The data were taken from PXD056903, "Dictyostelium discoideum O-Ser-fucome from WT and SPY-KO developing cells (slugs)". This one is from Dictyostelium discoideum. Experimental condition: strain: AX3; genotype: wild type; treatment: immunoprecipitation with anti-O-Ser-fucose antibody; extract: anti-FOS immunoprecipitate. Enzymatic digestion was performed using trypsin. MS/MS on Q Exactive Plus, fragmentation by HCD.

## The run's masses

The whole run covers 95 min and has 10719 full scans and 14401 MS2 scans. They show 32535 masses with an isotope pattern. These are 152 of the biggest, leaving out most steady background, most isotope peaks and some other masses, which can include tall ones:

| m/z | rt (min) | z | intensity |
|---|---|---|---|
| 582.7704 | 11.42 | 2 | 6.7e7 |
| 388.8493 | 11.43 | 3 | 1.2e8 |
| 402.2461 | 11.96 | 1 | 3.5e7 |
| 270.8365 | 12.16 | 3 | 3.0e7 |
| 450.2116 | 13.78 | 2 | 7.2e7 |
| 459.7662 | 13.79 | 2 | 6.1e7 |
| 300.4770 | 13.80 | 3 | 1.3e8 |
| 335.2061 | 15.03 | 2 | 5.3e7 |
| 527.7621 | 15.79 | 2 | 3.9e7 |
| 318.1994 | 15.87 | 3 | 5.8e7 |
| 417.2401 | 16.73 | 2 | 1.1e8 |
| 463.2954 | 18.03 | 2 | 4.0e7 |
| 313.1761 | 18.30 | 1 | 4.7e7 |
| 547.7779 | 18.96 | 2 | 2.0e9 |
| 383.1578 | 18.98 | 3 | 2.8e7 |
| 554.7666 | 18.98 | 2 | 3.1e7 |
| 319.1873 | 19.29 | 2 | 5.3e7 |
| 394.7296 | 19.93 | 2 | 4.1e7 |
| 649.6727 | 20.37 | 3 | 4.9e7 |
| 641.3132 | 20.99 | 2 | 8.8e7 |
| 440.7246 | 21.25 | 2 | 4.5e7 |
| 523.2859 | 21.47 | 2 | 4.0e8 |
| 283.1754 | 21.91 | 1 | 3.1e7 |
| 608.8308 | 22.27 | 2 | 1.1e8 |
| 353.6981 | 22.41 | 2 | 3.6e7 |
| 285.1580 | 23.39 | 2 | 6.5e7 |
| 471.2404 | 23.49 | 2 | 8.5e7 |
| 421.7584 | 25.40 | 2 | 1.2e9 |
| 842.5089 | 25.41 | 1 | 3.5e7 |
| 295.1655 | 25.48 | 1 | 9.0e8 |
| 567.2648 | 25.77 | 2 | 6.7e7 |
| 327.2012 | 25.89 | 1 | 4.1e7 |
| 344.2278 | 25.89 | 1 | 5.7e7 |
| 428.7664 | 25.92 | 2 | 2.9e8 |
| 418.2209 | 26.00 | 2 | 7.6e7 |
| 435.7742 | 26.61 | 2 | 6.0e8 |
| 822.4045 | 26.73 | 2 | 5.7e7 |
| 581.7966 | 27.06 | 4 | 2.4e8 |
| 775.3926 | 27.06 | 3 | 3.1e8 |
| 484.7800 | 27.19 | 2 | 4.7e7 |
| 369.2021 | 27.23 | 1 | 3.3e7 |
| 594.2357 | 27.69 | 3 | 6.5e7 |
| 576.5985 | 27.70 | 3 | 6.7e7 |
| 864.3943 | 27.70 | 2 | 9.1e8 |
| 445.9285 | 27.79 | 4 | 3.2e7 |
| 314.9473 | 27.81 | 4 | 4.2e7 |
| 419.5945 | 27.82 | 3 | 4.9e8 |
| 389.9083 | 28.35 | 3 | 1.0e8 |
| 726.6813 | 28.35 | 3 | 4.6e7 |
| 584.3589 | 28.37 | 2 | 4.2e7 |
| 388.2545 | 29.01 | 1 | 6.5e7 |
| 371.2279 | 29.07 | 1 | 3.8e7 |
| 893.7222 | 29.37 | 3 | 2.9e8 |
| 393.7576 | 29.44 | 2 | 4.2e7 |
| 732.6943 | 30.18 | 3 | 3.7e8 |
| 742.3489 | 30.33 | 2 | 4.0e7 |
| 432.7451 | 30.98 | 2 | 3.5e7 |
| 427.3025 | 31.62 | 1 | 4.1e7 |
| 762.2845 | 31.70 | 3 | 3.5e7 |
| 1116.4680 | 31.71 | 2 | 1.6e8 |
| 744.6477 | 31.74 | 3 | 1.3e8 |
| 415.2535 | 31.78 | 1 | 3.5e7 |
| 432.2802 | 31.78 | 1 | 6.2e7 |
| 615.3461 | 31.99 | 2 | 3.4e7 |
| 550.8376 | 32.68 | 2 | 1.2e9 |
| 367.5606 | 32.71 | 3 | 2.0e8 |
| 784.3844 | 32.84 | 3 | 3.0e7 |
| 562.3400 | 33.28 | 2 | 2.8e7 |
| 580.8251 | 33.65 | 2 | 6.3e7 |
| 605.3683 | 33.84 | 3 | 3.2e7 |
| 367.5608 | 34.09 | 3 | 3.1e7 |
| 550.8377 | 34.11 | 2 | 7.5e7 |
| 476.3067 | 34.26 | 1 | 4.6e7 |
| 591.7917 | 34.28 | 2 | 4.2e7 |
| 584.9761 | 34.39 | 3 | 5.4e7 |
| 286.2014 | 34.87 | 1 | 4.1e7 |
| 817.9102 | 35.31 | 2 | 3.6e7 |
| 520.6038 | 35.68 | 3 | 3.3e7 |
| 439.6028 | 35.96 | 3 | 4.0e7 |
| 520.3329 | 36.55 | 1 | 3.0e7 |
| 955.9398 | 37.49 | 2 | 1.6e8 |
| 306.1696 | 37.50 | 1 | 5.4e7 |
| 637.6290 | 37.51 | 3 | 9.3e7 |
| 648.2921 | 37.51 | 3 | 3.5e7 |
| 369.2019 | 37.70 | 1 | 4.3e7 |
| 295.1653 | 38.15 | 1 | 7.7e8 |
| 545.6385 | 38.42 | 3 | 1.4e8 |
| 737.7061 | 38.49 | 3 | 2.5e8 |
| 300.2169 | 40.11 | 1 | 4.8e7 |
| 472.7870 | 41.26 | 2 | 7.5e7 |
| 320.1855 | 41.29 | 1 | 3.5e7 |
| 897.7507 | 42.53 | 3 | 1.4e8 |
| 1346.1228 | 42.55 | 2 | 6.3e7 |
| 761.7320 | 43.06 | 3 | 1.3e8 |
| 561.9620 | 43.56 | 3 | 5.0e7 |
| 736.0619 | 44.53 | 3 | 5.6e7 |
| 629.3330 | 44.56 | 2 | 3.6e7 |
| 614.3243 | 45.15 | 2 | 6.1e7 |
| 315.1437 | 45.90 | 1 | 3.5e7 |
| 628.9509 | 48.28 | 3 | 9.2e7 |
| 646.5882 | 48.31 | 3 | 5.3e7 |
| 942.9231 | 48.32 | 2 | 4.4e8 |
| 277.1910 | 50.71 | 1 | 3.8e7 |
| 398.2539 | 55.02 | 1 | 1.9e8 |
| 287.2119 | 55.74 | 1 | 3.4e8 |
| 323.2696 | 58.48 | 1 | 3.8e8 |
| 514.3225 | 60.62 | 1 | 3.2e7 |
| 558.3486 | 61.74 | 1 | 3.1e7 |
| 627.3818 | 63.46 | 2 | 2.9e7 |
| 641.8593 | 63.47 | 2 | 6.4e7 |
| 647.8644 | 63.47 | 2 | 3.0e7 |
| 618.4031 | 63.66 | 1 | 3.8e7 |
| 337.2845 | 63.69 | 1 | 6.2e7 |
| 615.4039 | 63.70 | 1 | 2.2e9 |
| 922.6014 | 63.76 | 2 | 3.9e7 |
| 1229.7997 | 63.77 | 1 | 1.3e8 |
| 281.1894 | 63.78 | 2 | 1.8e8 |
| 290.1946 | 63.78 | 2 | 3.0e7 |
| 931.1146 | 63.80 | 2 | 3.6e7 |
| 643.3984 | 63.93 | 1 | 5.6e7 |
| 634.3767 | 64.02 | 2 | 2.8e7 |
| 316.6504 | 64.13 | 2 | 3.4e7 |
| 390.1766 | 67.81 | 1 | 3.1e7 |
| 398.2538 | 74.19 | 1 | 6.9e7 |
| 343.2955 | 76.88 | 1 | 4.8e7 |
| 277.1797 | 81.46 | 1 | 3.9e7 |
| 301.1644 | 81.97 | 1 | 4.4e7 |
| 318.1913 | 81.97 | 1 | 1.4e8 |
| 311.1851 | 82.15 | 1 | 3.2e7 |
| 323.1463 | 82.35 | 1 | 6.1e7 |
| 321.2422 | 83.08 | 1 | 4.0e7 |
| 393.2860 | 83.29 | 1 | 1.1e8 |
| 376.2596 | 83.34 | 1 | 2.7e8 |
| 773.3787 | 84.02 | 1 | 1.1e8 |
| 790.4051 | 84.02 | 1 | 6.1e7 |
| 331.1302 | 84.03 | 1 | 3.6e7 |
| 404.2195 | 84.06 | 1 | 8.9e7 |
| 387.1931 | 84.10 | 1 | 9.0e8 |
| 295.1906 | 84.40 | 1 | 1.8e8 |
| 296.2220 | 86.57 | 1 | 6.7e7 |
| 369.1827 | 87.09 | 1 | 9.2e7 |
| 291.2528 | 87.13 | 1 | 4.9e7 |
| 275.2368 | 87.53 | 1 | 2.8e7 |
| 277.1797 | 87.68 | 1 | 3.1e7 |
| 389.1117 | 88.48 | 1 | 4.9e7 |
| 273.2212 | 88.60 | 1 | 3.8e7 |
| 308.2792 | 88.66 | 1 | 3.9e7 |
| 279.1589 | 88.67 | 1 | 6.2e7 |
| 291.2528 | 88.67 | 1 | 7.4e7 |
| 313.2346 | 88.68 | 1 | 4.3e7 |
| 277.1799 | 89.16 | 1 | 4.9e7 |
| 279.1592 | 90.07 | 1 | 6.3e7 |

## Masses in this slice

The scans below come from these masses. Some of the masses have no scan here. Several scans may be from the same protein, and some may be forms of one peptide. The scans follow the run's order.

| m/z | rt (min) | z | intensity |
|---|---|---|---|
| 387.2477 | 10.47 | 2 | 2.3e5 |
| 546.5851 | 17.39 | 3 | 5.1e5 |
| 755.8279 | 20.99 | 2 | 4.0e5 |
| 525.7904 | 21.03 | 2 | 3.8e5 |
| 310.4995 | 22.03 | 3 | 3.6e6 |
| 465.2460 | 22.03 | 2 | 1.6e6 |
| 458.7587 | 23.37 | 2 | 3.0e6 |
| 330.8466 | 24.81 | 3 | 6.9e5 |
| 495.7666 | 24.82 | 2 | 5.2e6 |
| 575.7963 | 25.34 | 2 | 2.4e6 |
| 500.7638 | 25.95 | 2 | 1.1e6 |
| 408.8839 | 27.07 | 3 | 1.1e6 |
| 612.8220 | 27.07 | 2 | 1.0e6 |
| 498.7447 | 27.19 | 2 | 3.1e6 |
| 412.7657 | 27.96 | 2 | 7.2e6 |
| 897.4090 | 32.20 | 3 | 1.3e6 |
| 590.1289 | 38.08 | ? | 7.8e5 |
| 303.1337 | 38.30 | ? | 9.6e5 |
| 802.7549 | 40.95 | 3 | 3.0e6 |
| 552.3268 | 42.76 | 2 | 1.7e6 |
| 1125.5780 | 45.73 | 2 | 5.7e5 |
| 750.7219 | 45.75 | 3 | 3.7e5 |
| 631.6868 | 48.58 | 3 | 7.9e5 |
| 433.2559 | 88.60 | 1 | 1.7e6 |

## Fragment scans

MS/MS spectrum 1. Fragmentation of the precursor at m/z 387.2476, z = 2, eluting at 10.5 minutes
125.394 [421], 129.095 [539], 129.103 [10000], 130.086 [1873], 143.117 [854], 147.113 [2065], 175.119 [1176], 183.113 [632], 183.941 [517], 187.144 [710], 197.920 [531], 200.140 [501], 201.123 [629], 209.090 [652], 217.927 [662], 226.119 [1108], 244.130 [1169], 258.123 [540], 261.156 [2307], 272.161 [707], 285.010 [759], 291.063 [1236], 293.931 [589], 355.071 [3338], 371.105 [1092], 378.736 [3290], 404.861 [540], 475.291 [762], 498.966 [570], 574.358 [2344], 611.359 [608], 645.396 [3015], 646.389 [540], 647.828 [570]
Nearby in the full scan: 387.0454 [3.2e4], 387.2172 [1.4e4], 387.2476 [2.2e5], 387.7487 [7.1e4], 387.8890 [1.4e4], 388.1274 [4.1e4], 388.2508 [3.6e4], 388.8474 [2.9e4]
Labelled peaks:
147.113 → y1 +K
261.156 → y2 +N
475.291 → y4 +TI
574.358 → y5 +V
645.396 → y6 +A
200.140 → b2 +KA
129.103 → y1-H2O
130.086 → y1-NH3
244.130 → y2-NH3
183.113 → b2-NH3
378.736 → precursor-NH3 2+
272.161 → int. AVT
Best match: KAVTINK
P(correct): 0.99
From: Small ribosomal subunit protein uS15 (rps13, Q54PH8)

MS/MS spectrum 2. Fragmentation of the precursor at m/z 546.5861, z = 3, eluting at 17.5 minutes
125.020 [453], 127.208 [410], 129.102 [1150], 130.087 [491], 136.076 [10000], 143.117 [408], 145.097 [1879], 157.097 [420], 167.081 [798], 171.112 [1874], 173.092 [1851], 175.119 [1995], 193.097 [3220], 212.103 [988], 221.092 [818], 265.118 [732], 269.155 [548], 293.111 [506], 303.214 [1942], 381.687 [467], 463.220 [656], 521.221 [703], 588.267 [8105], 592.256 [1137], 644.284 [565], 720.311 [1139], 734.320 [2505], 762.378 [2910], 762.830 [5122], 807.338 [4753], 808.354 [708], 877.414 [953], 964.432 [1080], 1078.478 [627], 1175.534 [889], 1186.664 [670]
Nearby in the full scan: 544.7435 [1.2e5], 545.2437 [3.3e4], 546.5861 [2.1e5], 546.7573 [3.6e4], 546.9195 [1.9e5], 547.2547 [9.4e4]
Labelled peaks:
303.214 → y2 +RK
762.378 → y6
381.687 → y6 2+
877.414 → y7 +D
964.432 → y8 +S
1078.478 → y9 +N
1175.534 → y10 +P
588.267 → y10 2+
734.320 → y12 2+ +YE
762.830 → y13 2+ +G
171.112 → b2 +IG
463.220 → b4 +YE
129.102 → y1-H2O
130.087 → y1-NH3
644.284 → y11-NH3 2+
143.117 → a2
193.097 → int. GY-CO
212.103 → int. PN
221.092 → int. GY
265.118 → int. YE-CO
293.111 → int. YE
136.076 → Imm-Y
Best match: IGYEPNSDSQEDRK
P(correct): 0.99
From: Uncharacterized protein (DDB_G0267804, Q55G58)

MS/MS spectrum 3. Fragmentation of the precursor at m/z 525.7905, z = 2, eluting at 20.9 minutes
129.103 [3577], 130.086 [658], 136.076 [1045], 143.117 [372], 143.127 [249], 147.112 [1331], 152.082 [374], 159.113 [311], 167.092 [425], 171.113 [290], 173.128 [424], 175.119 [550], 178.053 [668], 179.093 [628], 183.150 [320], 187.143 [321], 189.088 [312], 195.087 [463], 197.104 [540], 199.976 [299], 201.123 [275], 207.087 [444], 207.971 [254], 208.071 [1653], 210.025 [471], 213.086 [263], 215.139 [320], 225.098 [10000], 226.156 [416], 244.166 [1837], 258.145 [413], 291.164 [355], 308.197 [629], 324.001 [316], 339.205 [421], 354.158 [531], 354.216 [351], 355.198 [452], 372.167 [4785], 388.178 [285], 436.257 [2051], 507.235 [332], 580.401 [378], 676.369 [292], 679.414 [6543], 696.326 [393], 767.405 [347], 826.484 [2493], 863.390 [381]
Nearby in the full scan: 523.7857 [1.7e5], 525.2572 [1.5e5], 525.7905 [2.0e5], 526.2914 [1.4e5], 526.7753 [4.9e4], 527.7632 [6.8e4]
Labelled peaks:
147.112 → y1 +K
244.166 → y2 +P
679.414 → y6
826.484 → y7 +F
225.098 → b2 +SH
372.167 → b3 +F
129.103 → y1-H2O
130.086 → y1-NH3
226.156 → y2-H2O
354.216 → y3-H2O
355.198 → y3-NH3
207.087 → b2-H2O
354.158 → b3-H2O
197.104 → a2
308.197 → int. PPI
339.205 → int. PIQ
436.257 → int. PPIQ
Best match: SHFPPIQPK
P(correct): 0.98
From: Uncharacterized protein (DDB_G0267804, Q55G58)

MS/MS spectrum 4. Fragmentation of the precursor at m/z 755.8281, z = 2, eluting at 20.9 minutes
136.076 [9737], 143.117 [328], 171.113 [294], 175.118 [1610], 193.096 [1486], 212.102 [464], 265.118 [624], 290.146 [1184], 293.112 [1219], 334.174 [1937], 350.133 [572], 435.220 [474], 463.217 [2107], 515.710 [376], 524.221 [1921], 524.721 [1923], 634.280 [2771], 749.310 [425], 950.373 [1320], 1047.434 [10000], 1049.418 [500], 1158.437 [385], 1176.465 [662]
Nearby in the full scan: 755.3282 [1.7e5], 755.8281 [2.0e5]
Labelled peaks:
175.118 → y1 +R
290.146 → y2 +D
634.280 → y5 +SQE
749.310 → y6 +D
950.373 → y8 +NS
1047.434 → y9 +P
524.221 → y9 2+
1176.465 → y10 +E
171.113 → b2 +IG
334.174 → b3 +Y
463.217 → b4 +E
515.710 → y9-NH3 2+
143.117 → a2
435.220 → a4
212.102 → int. PN
265.118 → int. YE-CO
293.112 → int. YE
350.133 → int. GYE
136.076 → Imm-Y
524.721 → y9 2+ isotope
Best match: IGYEPNSDSQEDR via the M+1 peak
P(correct): 0.99
From: Uncharacterized protein (DDB_G0267804, Q55G58)

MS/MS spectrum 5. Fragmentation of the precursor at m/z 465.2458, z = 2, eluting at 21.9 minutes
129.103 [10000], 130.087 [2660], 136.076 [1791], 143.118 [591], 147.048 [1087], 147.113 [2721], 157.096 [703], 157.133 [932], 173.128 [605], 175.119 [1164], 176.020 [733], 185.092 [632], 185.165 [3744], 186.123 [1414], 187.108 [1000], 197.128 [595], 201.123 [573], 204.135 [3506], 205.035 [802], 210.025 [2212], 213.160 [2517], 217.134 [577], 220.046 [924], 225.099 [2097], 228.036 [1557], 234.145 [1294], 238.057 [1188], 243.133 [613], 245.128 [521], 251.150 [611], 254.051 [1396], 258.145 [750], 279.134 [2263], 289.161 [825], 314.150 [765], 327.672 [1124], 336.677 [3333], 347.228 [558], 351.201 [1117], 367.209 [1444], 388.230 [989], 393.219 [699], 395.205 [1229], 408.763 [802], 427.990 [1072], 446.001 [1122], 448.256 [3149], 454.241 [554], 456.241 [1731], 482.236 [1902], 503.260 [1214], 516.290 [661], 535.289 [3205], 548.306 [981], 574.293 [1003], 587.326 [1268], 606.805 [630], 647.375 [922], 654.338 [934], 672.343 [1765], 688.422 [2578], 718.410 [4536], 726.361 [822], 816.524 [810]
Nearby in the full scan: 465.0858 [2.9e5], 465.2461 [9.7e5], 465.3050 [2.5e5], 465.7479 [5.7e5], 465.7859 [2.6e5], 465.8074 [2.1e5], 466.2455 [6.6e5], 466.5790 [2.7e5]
Labelled peaks:
147.113 → y1 +K
204.135 → y2 +G
351.201 → y3 +F
448.256 → y4 +P
535.289 → y5 +S
672.343 → y6 +H
336.677 → y6 2+
393.219 → y7 2+ +L
258.145 → b3 +SGL
395.205 → b4 +H
482.236 → b5 +S
726.361 → b7 +PF
129.103 → y1-H2O
130.087 → y1-NH3
186.123 → y2-H2O
187.108 → y2-NH3
654.338 → y6-H2O
327.672 → y6-H2O 2+
367.209 → a4
454.241 → a5
456.241 → precursor-H2O 2+
Best match: SGLHSPFGK
P(correct): 0.99
From: Uncharacterized protein (DDB_G0267804, Q55G58)

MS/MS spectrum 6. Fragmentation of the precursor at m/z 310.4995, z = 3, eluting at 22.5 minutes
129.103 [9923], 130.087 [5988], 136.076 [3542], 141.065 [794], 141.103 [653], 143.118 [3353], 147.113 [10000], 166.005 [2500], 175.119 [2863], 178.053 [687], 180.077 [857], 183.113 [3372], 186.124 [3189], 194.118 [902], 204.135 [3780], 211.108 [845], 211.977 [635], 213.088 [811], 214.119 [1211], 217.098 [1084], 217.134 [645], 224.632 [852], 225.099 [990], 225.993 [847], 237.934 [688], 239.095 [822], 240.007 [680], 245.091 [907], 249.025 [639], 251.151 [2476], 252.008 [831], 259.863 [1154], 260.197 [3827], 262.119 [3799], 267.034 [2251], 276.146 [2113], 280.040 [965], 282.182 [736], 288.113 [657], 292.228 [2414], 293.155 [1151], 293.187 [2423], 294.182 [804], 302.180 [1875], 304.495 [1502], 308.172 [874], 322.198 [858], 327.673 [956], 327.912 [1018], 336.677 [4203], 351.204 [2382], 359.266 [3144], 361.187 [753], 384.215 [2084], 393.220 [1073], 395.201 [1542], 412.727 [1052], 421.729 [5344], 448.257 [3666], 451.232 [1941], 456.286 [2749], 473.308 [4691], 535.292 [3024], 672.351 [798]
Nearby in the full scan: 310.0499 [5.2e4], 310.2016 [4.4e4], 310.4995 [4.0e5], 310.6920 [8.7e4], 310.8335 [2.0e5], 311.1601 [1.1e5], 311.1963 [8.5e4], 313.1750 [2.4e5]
The same neutral mass as scan 5, at another charge. Shared peaks include that scan's y1, y2, y3, y4, y5, y6, y6 2+ and y7 2+.
Labelled peaks:
147.113 → y1 +K
204.135 → y2 +G
351.204 → y3 +F
448.257 → y4 +P
224.632 → y4 2+
535.292 → y5 +S
672.351 → y6 +H
336.677 → y6 2+
393.220 → y7 2+ +L
421.729 → y8 2+ +G
395.201 → b4
129.103 → y1-H2O
130.087 → y1-NH3
186.124 → y2-H2O
327.673 → y6-H2O 2+
384.215 → y7-H2O 2+
412.727 → y8-H2O 2+
304.495 → precursor-H2O 3+
308.172 → int. GLH
Best match: SGLHSPFGK
P(correct): 0.99
From: Uncharacterized protein (DDB_G0267804, Q55G58)

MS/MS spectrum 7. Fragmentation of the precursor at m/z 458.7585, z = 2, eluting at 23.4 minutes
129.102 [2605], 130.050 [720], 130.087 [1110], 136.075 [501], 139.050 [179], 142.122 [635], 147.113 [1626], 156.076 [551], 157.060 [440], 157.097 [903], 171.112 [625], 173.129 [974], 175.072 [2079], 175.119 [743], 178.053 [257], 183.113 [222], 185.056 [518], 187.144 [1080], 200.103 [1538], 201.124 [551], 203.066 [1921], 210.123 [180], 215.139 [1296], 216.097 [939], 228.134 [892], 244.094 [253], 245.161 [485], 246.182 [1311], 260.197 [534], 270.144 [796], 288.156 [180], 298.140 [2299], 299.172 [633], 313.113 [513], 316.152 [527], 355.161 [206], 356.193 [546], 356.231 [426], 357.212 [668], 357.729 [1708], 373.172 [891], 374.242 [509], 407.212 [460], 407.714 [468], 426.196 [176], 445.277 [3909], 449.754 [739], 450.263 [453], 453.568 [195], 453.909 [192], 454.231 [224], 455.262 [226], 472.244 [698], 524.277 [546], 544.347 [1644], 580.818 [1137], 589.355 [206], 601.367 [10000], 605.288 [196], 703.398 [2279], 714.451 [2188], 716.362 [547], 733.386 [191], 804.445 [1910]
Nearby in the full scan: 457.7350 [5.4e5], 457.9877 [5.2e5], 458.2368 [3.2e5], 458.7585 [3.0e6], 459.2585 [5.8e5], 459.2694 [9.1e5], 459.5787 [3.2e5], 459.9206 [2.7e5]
Labelled peaks:
147.113 → y1 +K
246.182 → y2 +V
374.242 → y3 +Q
445.277 → y4 +A
544.347 → y5 +V
601.367 → y6 +G
714.451 → y7 +L
357.729 → y7 2+
203.066 → b2 +DS
316.152 → b3 +L
373.172 → b4 +G
472.244 → b5 +V
129.102 → y1-H2O
130.087 → y1-NH3
356.231 → y3-H2O
357.212 → y3-NH3
185.056 → b2-H2O
298.140 → b3-H2O
355.161 → b4-H2O
454.231 → b5-H2O
175.072 → a2
288.156 → a3
449.754 → precursor-H2O 2+
157.097 → int. GV
171.112 → int. LG
173.129 → int. SL-CO
183.113 → int. SL-H2O
200.103 → int. AQ
201.124 → int. SL
228.134 → int. QV
299.172 → int. VAQ
356.193 → int. GVAQ
Best match: DSLGVAQVK
P(correct): 0.99
From: Small ribosomal subunit protein uS15 (rps13, Q54PH8)

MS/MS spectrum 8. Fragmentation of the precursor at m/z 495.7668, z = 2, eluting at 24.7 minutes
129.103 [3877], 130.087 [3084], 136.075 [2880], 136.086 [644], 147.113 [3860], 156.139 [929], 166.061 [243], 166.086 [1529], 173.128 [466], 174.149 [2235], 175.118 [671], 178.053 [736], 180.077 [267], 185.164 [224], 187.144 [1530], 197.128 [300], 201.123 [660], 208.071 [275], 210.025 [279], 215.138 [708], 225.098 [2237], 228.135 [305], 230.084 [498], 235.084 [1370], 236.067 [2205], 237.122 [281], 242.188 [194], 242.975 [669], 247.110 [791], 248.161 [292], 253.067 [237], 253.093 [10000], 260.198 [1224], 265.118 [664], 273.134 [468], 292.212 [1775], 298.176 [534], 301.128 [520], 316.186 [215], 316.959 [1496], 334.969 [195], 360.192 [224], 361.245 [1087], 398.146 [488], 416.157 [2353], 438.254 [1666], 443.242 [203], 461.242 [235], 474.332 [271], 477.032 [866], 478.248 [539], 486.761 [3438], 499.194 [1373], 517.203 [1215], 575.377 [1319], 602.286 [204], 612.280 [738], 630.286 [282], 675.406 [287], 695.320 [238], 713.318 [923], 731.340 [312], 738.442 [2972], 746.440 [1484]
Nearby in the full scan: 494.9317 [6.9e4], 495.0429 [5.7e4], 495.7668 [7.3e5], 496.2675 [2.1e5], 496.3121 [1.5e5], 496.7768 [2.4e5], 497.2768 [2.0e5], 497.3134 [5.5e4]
Labelled peaks:
147.113 → y1 +K
260.198 → y2 +L
361.245 → y3 +T
474.332 → y4 +I
575.377 → y5 +T
738.442 → y6 +Y
438.254 → y7 2+ +H
253.093 → b2 +DH
416.157 → b3 +Y
517.203 → b4 +T
630.286 → b5 +I
731.340 → b6 +T
129.103 → y1-H2O
130.087 → y1-NH3
242.188 → y2-H2O
235.084 → b2-H2O
398.146 → b3-H2O
499.194 → b4-H2O
612.280 → b5-H2O
225.098 → a2
486.761 → precursor-H2O 2+
187.144 → int. TI-CO
197.128 → int. TI-H2O
215.138 → int. TI
237.122 → int. YT-CO
247.110 → int. YT-H2O
265.118 → int. YT
273.134 → int. HY-CO
298.176 → int. TIT-H2O
301.128 → int. HY
316.186 → int. TIT
136.075 → Imm-Y
Best match: DHYTITLK
P(correct): 0.99
From: Uncharacterized protein (DDB_G0267804, Q55G58)

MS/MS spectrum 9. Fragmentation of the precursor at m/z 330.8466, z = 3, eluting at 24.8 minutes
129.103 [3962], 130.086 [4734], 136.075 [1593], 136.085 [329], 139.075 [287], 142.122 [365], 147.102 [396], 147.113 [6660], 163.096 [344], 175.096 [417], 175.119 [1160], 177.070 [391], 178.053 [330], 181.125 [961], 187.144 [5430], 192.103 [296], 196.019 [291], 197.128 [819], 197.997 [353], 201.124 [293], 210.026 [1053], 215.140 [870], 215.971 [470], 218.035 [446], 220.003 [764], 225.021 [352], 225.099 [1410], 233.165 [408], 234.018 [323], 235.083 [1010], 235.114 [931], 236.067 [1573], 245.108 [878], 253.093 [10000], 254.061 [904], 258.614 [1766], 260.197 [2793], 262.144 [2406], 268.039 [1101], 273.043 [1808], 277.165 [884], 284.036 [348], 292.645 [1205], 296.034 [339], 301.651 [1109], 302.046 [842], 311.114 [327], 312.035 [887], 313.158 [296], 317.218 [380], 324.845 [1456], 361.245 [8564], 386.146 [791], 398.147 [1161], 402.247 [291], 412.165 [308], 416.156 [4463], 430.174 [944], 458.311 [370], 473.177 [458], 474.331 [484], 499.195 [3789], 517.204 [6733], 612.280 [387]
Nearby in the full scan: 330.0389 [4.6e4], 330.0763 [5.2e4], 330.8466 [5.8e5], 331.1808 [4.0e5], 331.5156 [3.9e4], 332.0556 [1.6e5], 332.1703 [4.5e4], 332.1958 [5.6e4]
Same neutral mass as scan 8, in a different charge state and at about the same time. The peaks in common include that scan's b2, b3, b4, y1, y2, y3 and y4.
Labelled peaks:
147.113 → y1 +K
260.197 → y2 +L
361.245 → y3 +T
181.125 → y3 2+
474.331 → y4 +I
253.093 → b2 +DH
416.156 → b3 +Y
517.204 → b4 +T
129.103 → y1-H2O
130.086 → y1-NH3
235.083 → b2-H2O
398.147 → b3-H2O
499.195 → b4-H2O
612.280 → b5-H2O
225.099 → a2
324.845 → precursor-H2O 3+
187.144 → int. TI-CO
197.128 → int. TI-H2O
215.140 → int. TI
136.075 → Imm-Y
Best match: DHYTITLK
P(correct): 0.99
From: Uncharacterized protein (DDB_G0267804, Q55G58)

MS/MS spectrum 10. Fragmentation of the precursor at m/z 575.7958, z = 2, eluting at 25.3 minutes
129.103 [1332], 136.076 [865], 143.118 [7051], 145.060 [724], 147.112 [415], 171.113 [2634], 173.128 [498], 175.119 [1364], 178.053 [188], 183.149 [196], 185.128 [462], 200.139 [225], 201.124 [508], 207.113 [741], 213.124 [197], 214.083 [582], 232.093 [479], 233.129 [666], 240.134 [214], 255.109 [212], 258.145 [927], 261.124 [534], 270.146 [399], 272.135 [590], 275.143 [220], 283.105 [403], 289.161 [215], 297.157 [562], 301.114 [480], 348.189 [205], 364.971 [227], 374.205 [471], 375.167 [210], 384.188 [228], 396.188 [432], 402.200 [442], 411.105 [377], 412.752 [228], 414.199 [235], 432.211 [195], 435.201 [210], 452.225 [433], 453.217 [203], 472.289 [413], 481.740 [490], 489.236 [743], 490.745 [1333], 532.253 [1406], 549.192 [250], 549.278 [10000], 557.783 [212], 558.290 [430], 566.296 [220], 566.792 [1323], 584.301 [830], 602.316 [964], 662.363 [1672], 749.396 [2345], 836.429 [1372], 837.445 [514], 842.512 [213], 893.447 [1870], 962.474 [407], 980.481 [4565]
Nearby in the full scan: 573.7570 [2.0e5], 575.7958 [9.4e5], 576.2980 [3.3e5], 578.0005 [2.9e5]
Labelled peaks:
175.119 → y1 +R
289.161 → y2 +N
452.225 → y3 +Y
549.278 → y4 +P
662.363 → y5 +L
749.396 → y6 +S
836.429 → y7 +S
893.447 → y8 +G
980.481 → y9 +S
490.745 → y9 2+
171.113 → b2 +GI
258.145 → b3 +S
402.200 → b5 +GS
489.236 → b6 +S
602.316 → b7 +L
272.135 → y2-NH3
435.201 → y3-NH3
532.253 → y4-NH3
962.474 → y9-H2O
481.740 → y9-H2O 2+
240.134 → b3-H2O
297.157 → b4-H2O
384.188 → b5-H2O
584.301 → b7-H2O
143.118 → a2
374.205 → a5
566.792 → precursor-H2O 2+
145.060 → int. SG
173.128 → int. IS-CO
201.124 → int. IS
214.083 → int. SGS-H2O
232.093 → int. SGS
233.129 → int. PY-CO
261.124 → int. PY
375.167 → int. PYN
136.076 → Imm-Y
Best match: GISGSSLPYNR
P(correct): 0.99
From: Small ribosomal subunit protein uS15 (rps13, Q54PH8)

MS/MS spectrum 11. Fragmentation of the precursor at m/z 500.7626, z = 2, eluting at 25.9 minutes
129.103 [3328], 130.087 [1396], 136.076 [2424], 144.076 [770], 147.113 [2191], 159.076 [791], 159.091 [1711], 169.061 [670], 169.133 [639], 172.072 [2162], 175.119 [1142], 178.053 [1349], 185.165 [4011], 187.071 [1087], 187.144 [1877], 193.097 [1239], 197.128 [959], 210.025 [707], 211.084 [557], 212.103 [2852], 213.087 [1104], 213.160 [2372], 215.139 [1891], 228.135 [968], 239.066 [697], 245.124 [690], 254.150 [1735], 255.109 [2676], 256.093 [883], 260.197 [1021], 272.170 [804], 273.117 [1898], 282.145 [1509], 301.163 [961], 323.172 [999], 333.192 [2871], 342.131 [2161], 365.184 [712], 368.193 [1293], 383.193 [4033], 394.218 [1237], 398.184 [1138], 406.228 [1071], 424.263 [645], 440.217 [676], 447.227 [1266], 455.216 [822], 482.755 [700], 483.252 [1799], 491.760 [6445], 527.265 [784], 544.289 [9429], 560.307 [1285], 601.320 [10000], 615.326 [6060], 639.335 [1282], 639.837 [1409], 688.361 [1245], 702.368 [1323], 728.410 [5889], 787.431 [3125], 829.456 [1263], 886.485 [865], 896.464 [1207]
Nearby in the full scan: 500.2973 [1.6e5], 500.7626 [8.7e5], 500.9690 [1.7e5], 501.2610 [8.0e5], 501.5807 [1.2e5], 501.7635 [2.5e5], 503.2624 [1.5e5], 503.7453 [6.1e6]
Labelled peaks:
147.113 → y1 +K
333.192 → y2 +W
544.289 → y4 +PN
615.326 → y5 +A
728.410 → y6 +L
829.456 → y7 +T
886.485 → y8 +G
172.072 → b2 +NG
273.117 → b3 +T
129.103 → y1-H2O
130.087 → y1-NH3
527.265 → y4-NH3
406.228 → y7-H2O 2+
255.109 → b3-H2O
256.093 → b3-NH3
368.193 → b4-H2O
440.217 → b5-NH3
144.076 → a2
245.124 → a3
491.760 → precursor-H2O 2+
159.076 → int. GT
187.144 → int. TL-CO
197.128 → int. TL-H2O
212.103 → int. PN
215.139 → int. TL
398.184 → int. PNW
159.091 → Imm-W
Best match: NGTLAPNWK
P(correct): 0.99
From: Small ribosomal subunit protein uS15 (rps13, Q54PH8)

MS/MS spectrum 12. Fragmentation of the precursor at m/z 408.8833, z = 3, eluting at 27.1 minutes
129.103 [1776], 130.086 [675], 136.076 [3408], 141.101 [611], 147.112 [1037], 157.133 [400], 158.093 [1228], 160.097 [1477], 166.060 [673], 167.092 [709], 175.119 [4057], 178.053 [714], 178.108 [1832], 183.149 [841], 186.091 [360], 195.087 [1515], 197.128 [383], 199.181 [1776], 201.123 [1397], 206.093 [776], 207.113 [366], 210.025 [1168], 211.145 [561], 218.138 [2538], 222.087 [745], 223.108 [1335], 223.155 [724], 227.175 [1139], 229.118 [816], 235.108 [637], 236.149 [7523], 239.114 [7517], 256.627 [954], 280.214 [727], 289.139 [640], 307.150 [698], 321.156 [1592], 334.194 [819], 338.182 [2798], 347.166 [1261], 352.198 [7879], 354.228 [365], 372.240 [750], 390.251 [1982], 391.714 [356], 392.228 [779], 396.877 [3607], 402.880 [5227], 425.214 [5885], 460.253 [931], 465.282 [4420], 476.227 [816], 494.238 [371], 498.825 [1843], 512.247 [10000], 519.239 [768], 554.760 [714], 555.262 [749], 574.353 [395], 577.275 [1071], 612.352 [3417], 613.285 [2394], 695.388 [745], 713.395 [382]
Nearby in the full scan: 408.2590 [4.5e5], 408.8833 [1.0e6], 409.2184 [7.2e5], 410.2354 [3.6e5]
Labelled peaks:
175.119 → y1 +R
338.182 → y2 +Y
425.214 → y3 +S
512.247 → y4 +S
256.627 → y4 2+
307.150 → y5 2+ +T
239.114 → b2 +TH
352.198 → b3 +I
465.282 → b4 +L
612.352 → b5 +F
713.395 → b6 +T
158.093 → y1-NH3
321.156 → y2-NH3
494.238 → y4-H2O
695.388 → b6-H2O
391.714 → b7-H2O 2+
402.880 → precursor-H2O 3+
199.181 → int. IL-CO
227.175 → int. IL
136.076 → Imm-Y
Best match: THILFTSSYR
P(correct): 0.99
From: Uncharacterized protein (DDB_G0267804, Q55G58)

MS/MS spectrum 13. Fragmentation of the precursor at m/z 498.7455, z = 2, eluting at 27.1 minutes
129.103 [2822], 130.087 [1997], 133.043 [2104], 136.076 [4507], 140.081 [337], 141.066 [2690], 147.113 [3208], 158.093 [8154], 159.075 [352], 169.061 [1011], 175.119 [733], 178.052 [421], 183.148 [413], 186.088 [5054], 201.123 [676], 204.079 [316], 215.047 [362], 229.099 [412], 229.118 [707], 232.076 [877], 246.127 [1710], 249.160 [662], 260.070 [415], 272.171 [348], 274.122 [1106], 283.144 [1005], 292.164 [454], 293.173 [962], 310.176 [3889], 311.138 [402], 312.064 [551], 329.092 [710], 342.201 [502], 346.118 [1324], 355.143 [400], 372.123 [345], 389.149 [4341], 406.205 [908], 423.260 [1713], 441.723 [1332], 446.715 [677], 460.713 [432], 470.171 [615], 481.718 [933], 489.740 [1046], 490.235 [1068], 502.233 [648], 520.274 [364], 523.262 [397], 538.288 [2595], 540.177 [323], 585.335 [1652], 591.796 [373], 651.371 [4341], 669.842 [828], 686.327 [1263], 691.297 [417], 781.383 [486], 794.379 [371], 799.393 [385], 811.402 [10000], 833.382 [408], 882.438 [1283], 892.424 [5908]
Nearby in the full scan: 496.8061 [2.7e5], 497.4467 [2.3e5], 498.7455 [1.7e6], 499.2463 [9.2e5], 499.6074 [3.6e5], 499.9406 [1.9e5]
Labelled peaks:
147.113 → y1 +K
310.176 → y2 +Y
423.260 → y3 +L
538.288 → y4 +D
651.371 → y5 +L
811.402 → y6 +C(+57.02)
406.205 → y6 2+
882.438 → y7 +A
441.723 → y7 2+
186.088 → b2 +NA
346.118 → b3 +C(+57.02)
129.103 → y1-H2O
130.087 → y1-NH3
292.164 → y2-H2O
520.274 → y4-H2O
794.379 → y6-NH3
169.061 → b2-NH3
329.092 → b3-NH3
158.093 → a2
489.740 → precursor-H2O 2+
490.235 → precursor-NH3 2+
201.123 → int. LD-CO
204.079 → int. AC(+57.02)-CO
229.118 → int. LD
232.076 → int. AC(+57.02)
246.127 → int. C(+57.02)L-CO
274.122 → int. C(+57.02)L
342.201 → int. LDL
389.149 → int. C(+57.02)LD
502.233 → int. C(+57.02)LDL
133.043 → Imm-C(cam)
136.076 → Imm-Y
Best match: NAC(+57.02)LDLYK
P(correct): 0.99
From: Uncharacterized protein (DDB_G0267804, Q55G58)

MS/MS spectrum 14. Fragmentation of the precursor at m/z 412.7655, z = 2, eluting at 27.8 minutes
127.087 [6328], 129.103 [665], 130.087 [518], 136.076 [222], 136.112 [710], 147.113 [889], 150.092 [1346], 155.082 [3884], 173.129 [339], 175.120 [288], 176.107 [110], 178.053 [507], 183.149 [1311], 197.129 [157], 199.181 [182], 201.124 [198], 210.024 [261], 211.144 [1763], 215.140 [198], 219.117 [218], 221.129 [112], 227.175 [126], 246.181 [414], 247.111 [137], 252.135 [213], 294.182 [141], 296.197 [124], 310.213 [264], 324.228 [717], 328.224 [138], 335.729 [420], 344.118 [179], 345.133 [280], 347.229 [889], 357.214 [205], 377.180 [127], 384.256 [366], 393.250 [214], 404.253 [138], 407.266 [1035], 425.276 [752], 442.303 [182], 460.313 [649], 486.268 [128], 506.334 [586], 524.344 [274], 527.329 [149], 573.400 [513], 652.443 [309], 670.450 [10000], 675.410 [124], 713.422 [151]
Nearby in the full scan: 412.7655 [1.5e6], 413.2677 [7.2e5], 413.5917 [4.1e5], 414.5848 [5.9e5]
Labelled peaks:
147.113 → y1 +K
246.181 → y2 +V
347.229 → y3 +T
460.313 → y4 +L
573.400 → y5 +L
670.450 → y6 +P
335.729 → y6 2+
384.256 → y7 2+ +P
155.082 → b2 +GP
252.135 → b3 +P
129.103 → y1-H2O
130.087 → y1-NH3
442.303 → y4-H2O
652.443 → y6-H2O
127.087 → a2
404.253 → precursor-NH3 2+
173.129 → int. TV-CO
183.149 → int. PL-CO
197.129 → int. LT-H2O
199.181 → int. LL-CO
201.124 → int. TV
211.144 → int. PL
215.140 → int. LT
227.175 → int. LL
310.213 → int. LLT-H2O
324.228 → int. PLL
328.224 → int. LLT
425.276 → int. PLLT
524.344 → int. PLLTV
Best match: GPPLLTVK
P(correct): 0.99
From: Uncharacterized protein (DDB_G0267804, Q55G58)

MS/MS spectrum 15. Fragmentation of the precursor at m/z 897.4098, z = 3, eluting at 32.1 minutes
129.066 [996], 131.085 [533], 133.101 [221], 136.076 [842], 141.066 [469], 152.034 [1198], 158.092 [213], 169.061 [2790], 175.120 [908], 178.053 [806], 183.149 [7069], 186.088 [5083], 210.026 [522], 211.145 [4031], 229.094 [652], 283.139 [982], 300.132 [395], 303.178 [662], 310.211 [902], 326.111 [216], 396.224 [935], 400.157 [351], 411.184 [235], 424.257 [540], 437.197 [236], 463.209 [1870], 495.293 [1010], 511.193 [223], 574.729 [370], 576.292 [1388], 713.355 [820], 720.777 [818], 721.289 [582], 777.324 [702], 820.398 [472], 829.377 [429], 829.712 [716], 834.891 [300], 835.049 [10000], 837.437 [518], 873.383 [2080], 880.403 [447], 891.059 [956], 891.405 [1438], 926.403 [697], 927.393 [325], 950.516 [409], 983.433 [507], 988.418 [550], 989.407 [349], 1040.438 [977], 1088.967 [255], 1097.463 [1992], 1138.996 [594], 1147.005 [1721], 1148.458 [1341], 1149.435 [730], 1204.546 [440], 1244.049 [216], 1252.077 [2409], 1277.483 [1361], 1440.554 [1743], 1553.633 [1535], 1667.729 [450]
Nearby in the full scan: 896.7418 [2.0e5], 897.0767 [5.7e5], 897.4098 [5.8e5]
Labelled peaks:
175.120 → y1 +R
303.178 → y2 +Q
463.209 → y3 +C(+57.02)
576.292 → y4 +L
713.355 → y5 +H
873.383 → y6 +C(+57.02)
437.197 → y6 2+
988.418 → y7 +D
1148.458 → y8 +C(+57.02)
574.729 → y8 2+
1277.483 → y9 +E
1440.554 → y10 +Y
720.777 → y10 2+
1553.633 → y11 +L
777.324 → y11 2+
926.403 → y14 2+ +GQI
983.433 → y15 2+ +N
1040.438 → y16 2+ +N
1097.463 → y17 2+ +N
1147.005 → y18 2+ +V
1252.077 → y20 2+ +PI
835.049 → y20 3+
186.088 → b2 +GQ
283.139 → b3 +P
396.224 → b4 +I
495.293 → b5 +V
837.437 → b8 +NNN
1088.967 → y17-NH3 2+
169.061 → b2-NH3
820.398 → b8-NH3
158.092 → a2
891.059 → precursor-NH3 3+
183.149 → int. PI-CO
211.145 → int. PI
229.094 → int. NN
300.132 → int. NGQ
310.211 → int. PIV
400.157 → int. NNNG
411.184 → int. C(+57.02)HL
424.257 → int. PIVN
136.076 → Imm-Y
Best match: GQPIVNNNGQILYEC(+57.02)DC(+57.02)HLC(+57.02)QR via the M+2 peak
P(correct): 0.99
From: Uncharacterized protein (DDB_G0267804, Q55G58)

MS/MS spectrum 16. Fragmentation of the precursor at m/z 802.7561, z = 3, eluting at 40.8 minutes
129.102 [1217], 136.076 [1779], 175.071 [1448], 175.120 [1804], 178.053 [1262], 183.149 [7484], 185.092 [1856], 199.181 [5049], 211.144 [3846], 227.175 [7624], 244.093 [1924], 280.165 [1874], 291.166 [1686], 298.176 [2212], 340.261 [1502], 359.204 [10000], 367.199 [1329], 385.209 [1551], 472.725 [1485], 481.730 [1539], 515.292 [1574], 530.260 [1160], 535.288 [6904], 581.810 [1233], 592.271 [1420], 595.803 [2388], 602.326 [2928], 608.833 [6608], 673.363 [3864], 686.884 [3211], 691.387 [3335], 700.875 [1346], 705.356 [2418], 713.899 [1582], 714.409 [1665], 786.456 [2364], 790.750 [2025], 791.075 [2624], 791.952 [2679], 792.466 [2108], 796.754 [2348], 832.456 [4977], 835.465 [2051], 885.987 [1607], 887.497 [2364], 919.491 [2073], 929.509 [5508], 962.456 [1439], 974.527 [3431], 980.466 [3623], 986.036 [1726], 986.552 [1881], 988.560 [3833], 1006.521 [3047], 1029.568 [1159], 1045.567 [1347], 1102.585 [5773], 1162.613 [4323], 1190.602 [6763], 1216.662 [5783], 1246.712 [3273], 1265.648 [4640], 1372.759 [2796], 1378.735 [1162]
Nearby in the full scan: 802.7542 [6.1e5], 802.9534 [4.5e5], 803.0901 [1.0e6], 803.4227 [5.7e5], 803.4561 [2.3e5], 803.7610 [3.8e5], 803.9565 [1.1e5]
Labelled peaks:
291.166 → y3 +SGK
535.288 → y5 +PF
832.456 → y8 +PSL
919.491 → y9 +S
1006.521 → y10 +S
1216.662 → y12 +PL
608.833 → y12 2+
713.899 → y14 2+ +PL
592.271 → b6
705.356 → b7 +L
980.466 → b10 +STS
1190.602 → b12 +PL
595.803 → b12 2+
700.875 → b14 2+ +PL
129.102 → y1-H2O
359.204 → y7-H2O 2+
1102.585 → y11-NH3
986.036 → y20-H2O 2+
962.456 → b10-H2O
481.730 → b10-H2O 2+
530.260 → b11-H2O 2+
1162.613 → a12
796.754 → precursor-H2O 3+
280.165 → int. SPL-H2O
298.176 → int. SPL
385.209 → int. PLSS
Best match: RSSSSSLSTSPLPLSSPSLPFSGK
P(correct): 0.85
Alternatives: something unlisted (0.15)
From: Uncharacterized protein (DDB_G0267804, Q55G58)

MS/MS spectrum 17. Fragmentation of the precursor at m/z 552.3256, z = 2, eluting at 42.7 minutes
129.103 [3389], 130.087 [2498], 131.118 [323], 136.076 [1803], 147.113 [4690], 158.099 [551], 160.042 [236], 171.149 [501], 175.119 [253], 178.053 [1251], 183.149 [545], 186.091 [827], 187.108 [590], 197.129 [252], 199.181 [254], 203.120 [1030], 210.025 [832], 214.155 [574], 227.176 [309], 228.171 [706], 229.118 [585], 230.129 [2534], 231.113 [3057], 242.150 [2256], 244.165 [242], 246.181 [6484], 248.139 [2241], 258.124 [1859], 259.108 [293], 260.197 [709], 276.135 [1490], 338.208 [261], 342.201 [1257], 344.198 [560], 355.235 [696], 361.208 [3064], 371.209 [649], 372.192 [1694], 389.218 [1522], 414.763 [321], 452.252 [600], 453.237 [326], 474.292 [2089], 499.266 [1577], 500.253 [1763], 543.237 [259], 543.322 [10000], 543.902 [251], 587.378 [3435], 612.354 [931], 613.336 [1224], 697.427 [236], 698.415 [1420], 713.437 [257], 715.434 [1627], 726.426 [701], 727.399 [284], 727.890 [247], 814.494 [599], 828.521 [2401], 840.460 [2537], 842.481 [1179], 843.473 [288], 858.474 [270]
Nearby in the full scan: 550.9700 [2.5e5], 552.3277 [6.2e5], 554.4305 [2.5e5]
Labelled peaks:
147.113 → y1 +K
246.181 → y2 +V
361.208 → y3 +D
474.292 → y4 +I
587.378 → y5 +L
715.434 → y6 +Q
828.521 → y7 +L
414.763 → y7 2+
276.135 → b2 +QF
389.218 → b3 +L
858.474 → b7
129.103 → y1-H2O
130.087 → y1-NH3
228.171 → y2-H2O
697.427 → y6-H2O
698.415 → y6-NH3
258.124 → b2-H2O
259.108 → b2-NH3
371.209 → b3-H2O
372.192 → b3-NH3
499.266 → b4-H2O
500.253 → b4-NH3
612.354 → b5-H2O
613.336 → b5-NH3
726.426 → b6-NH3
840.460 → b7-H2O
248.139 → a2
543.322 → precursor-H2O 2+
199.181 → int. LI-CO
214.155 → int. LQ-CO
227.176 → int. LI
229.118 → int. ID
242.150 → int. LQ
342.201 → int. LID
355.235 → int. LQL
Best match: QFLQLIDVK
P(correct): 0.99
From: Uncharacterized protein (DDB_G0267804, Q55G58)

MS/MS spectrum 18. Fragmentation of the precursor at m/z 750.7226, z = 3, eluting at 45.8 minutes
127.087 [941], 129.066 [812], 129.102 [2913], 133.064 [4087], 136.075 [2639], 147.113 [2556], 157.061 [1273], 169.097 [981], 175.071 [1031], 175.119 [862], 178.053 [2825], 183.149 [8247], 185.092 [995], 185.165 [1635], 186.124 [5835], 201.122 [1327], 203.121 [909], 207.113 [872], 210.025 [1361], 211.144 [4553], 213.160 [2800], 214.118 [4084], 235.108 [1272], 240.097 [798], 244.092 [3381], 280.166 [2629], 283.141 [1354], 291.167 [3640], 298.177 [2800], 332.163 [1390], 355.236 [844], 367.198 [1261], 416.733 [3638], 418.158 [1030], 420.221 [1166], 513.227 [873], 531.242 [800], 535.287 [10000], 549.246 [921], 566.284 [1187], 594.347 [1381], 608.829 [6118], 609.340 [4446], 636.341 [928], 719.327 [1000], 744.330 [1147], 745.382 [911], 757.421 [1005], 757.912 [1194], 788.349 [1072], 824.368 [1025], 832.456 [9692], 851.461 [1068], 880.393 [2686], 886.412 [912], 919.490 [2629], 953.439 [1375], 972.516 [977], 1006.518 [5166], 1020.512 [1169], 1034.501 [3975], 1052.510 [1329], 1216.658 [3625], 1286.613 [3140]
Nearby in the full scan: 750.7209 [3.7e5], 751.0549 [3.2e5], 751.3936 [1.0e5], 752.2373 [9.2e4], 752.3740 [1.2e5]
Compared with scan 16, this peptide measures about 156.10 Da lighter. The peaks in common include that scan's y3, y5, y8, y9, y10, y12 and y12 2+. Moved by the same mass: that scan's b7 to 549.246 (b6 here), b10 to 824.368 (b9 here), b12 to 1034.501 (b11 here).
Labelled peaks:
147.113 → y1 +K
291.167 → y3 +SG
535.287 → y5 +PF
832.456 → y8 +PSL
416.733 → y8 2+
919.490 → y9 +S
1006.518 → y10 +S
1216.658 → y12 +PL
608.829 → y12 2+
757.421 → y15 2+ +SPL
851.461 → y17 2+ +ST
175.071 → b2 +SS
549.246 → b6
824.368 → b9 +STS
1034.501 → b11 +PL
129.102 → y1-H2O
186.124 → y2-H2O
420.221 → y4-H2O
157.061 → b2-H2O
244.092 → b3-H2O
418.158 → b5-H2O
531.242 → b6-H2O
719.327 → b8-H2O
183.149 → int. PL-CO
185.092 → int. SP
201.122 → int. SL
207.113 → int. FS-CO
211.144 → int. PL
235.108 → int. FS
280.166 → int. SPL-H2O
298.177 → int. SPL
332.163 → int. PFS
Best match: SSSSSLSTSPLPLSSPSLPFSGK
P(correct): 0.99
From: Uncharacterized protein (DDB_G0267804, Q55G58)

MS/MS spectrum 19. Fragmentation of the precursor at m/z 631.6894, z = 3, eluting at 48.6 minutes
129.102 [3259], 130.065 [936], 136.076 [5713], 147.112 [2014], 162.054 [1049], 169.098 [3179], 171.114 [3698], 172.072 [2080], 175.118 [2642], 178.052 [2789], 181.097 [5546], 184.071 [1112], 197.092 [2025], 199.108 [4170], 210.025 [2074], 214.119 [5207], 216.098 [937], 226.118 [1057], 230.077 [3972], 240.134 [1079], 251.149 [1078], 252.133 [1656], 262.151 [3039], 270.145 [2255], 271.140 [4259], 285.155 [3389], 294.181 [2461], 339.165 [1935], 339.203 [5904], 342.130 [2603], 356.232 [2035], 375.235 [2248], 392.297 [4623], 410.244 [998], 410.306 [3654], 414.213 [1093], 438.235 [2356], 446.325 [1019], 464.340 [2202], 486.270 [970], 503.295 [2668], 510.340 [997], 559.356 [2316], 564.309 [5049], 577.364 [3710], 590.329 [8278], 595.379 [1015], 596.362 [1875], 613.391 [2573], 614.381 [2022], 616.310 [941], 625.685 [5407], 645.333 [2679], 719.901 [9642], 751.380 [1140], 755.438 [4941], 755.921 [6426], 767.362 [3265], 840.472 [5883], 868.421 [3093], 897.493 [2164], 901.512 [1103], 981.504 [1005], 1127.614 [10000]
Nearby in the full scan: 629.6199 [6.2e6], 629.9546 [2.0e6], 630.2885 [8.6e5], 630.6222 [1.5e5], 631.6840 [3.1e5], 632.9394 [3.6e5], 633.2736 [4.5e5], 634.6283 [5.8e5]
Labelled peaks:
147.112 → y1 +K
510.340 → y4 +HLI
901.512 → y7 +DLY
1127.614 → y9 +PE
564.309 → y9 2+
719.901 → y12 2+ +PTI
840.472 → y15 2+ +GLA
897.493 → y16 2+ +N
214.119 → b2 +VN
271.140 → b3 +G
129.102 → y1-H2O
197.092 → b2-NH3
438.235 → b5-NH3
625.685 → precursor-H2O 3+
252.133 → int. APT-H2O
270.145 → int. APT
285.155 → int. NGL
339.203 → int. GLAP
342.130 → int. PED
414.213 → int. LYH
136.076 → Imm-Y
Best match: VNGLAPTIPEDLYHLIK
P(correct): 0.99
From: Small ribosomal subunit protein uS15 (rps13, Q54PH8)

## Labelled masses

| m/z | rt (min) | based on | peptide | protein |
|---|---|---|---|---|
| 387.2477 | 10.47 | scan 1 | KAVTINK | rps13 |
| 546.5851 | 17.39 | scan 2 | IGYEPNSDSQEDRK | Uncharacterized protein (Q55G58) |
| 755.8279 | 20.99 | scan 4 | IGYEPNSDSQEDR via the M+1 peak | Uncharacterized protein (Q55G58) |
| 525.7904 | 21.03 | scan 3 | SHFPPIQPK | Uncharacterized protein (Q55G58) |
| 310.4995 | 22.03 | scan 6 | SGLHSPFGK | Uncharacterized protein (Q55G58) |
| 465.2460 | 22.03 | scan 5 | SGLHSPFGK | Uncharacterized protein (Q55G58) |
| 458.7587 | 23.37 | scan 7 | DSLGVAQVK | rps13 |
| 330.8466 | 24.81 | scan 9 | DHYTITLK | Uncharacterized protein (Q55G58) |
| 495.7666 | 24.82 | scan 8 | DHYTITLK | Uncharacterized protein (Q55G58) |
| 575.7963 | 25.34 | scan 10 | GISGSSLPYNR | rps13 |
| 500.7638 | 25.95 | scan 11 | NGTLAPNWK | rps13 |
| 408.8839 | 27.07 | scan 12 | THILFTSSYR | Uncharacterized protein (Q55G58) |
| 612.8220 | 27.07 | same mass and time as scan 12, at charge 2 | THILFTSSYR | Uncharacterized protein (Q55G58) |
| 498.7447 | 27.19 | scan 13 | NAC(+57.02)LDLYK | Uncharacterized protein (Q55G58) |
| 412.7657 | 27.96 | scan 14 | GPPLLTVK | Uncharacterized protein (Q55G58) |
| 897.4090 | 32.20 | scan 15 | GQPIVNNNGQILYEC(+57.02)DC(+57.02)HLC(+57.02)QR via the M+2 peak | Uncharacterized protein (Q55G58) |
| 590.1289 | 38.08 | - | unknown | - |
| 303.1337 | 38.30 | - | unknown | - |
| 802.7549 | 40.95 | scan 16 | RSSSSSLSTSPLPLSSPSLPFSGK | Uncharacterized protein (Q55G58) |
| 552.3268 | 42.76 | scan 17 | QFLQLIDVK | Uncharacterized protein (Q55G58) |
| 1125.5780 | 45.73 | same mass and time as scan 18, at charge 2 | SSSSSLSTSPLPLSSPSLPFSGK | Uncharacterized protein (Q55G58) |
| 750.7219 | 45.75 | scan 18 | SSSSSLSTSPLPLSSPSLPFSGK | Uncharacterized protein (Q55G58) |
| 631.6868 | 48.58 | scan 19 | VNGLAPTIPEDLYHLIK | rps13 |
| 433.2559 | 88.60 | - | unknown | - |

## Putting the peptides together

- Scans 1, 7, 10, 11 and 19: 5 peptides of Small ribosomal subunit protein uS15 (rps13, Q54PH8). These scans cover residues 10-20, 56-64, 77-100 and 132-140 of its 151 residues.
- Scans 2, 3, 4, 5, 6, 8, 9, 12, 13, 14, 15, 16, 17 and 18: 12 peptides of Uncharacterized protein (DDB_G0267804, Q55G58). These scans cover residues 125-154, 272-280, 371-378, 596-619, 876-883, 926-958 and 970-978 of its 989 residues.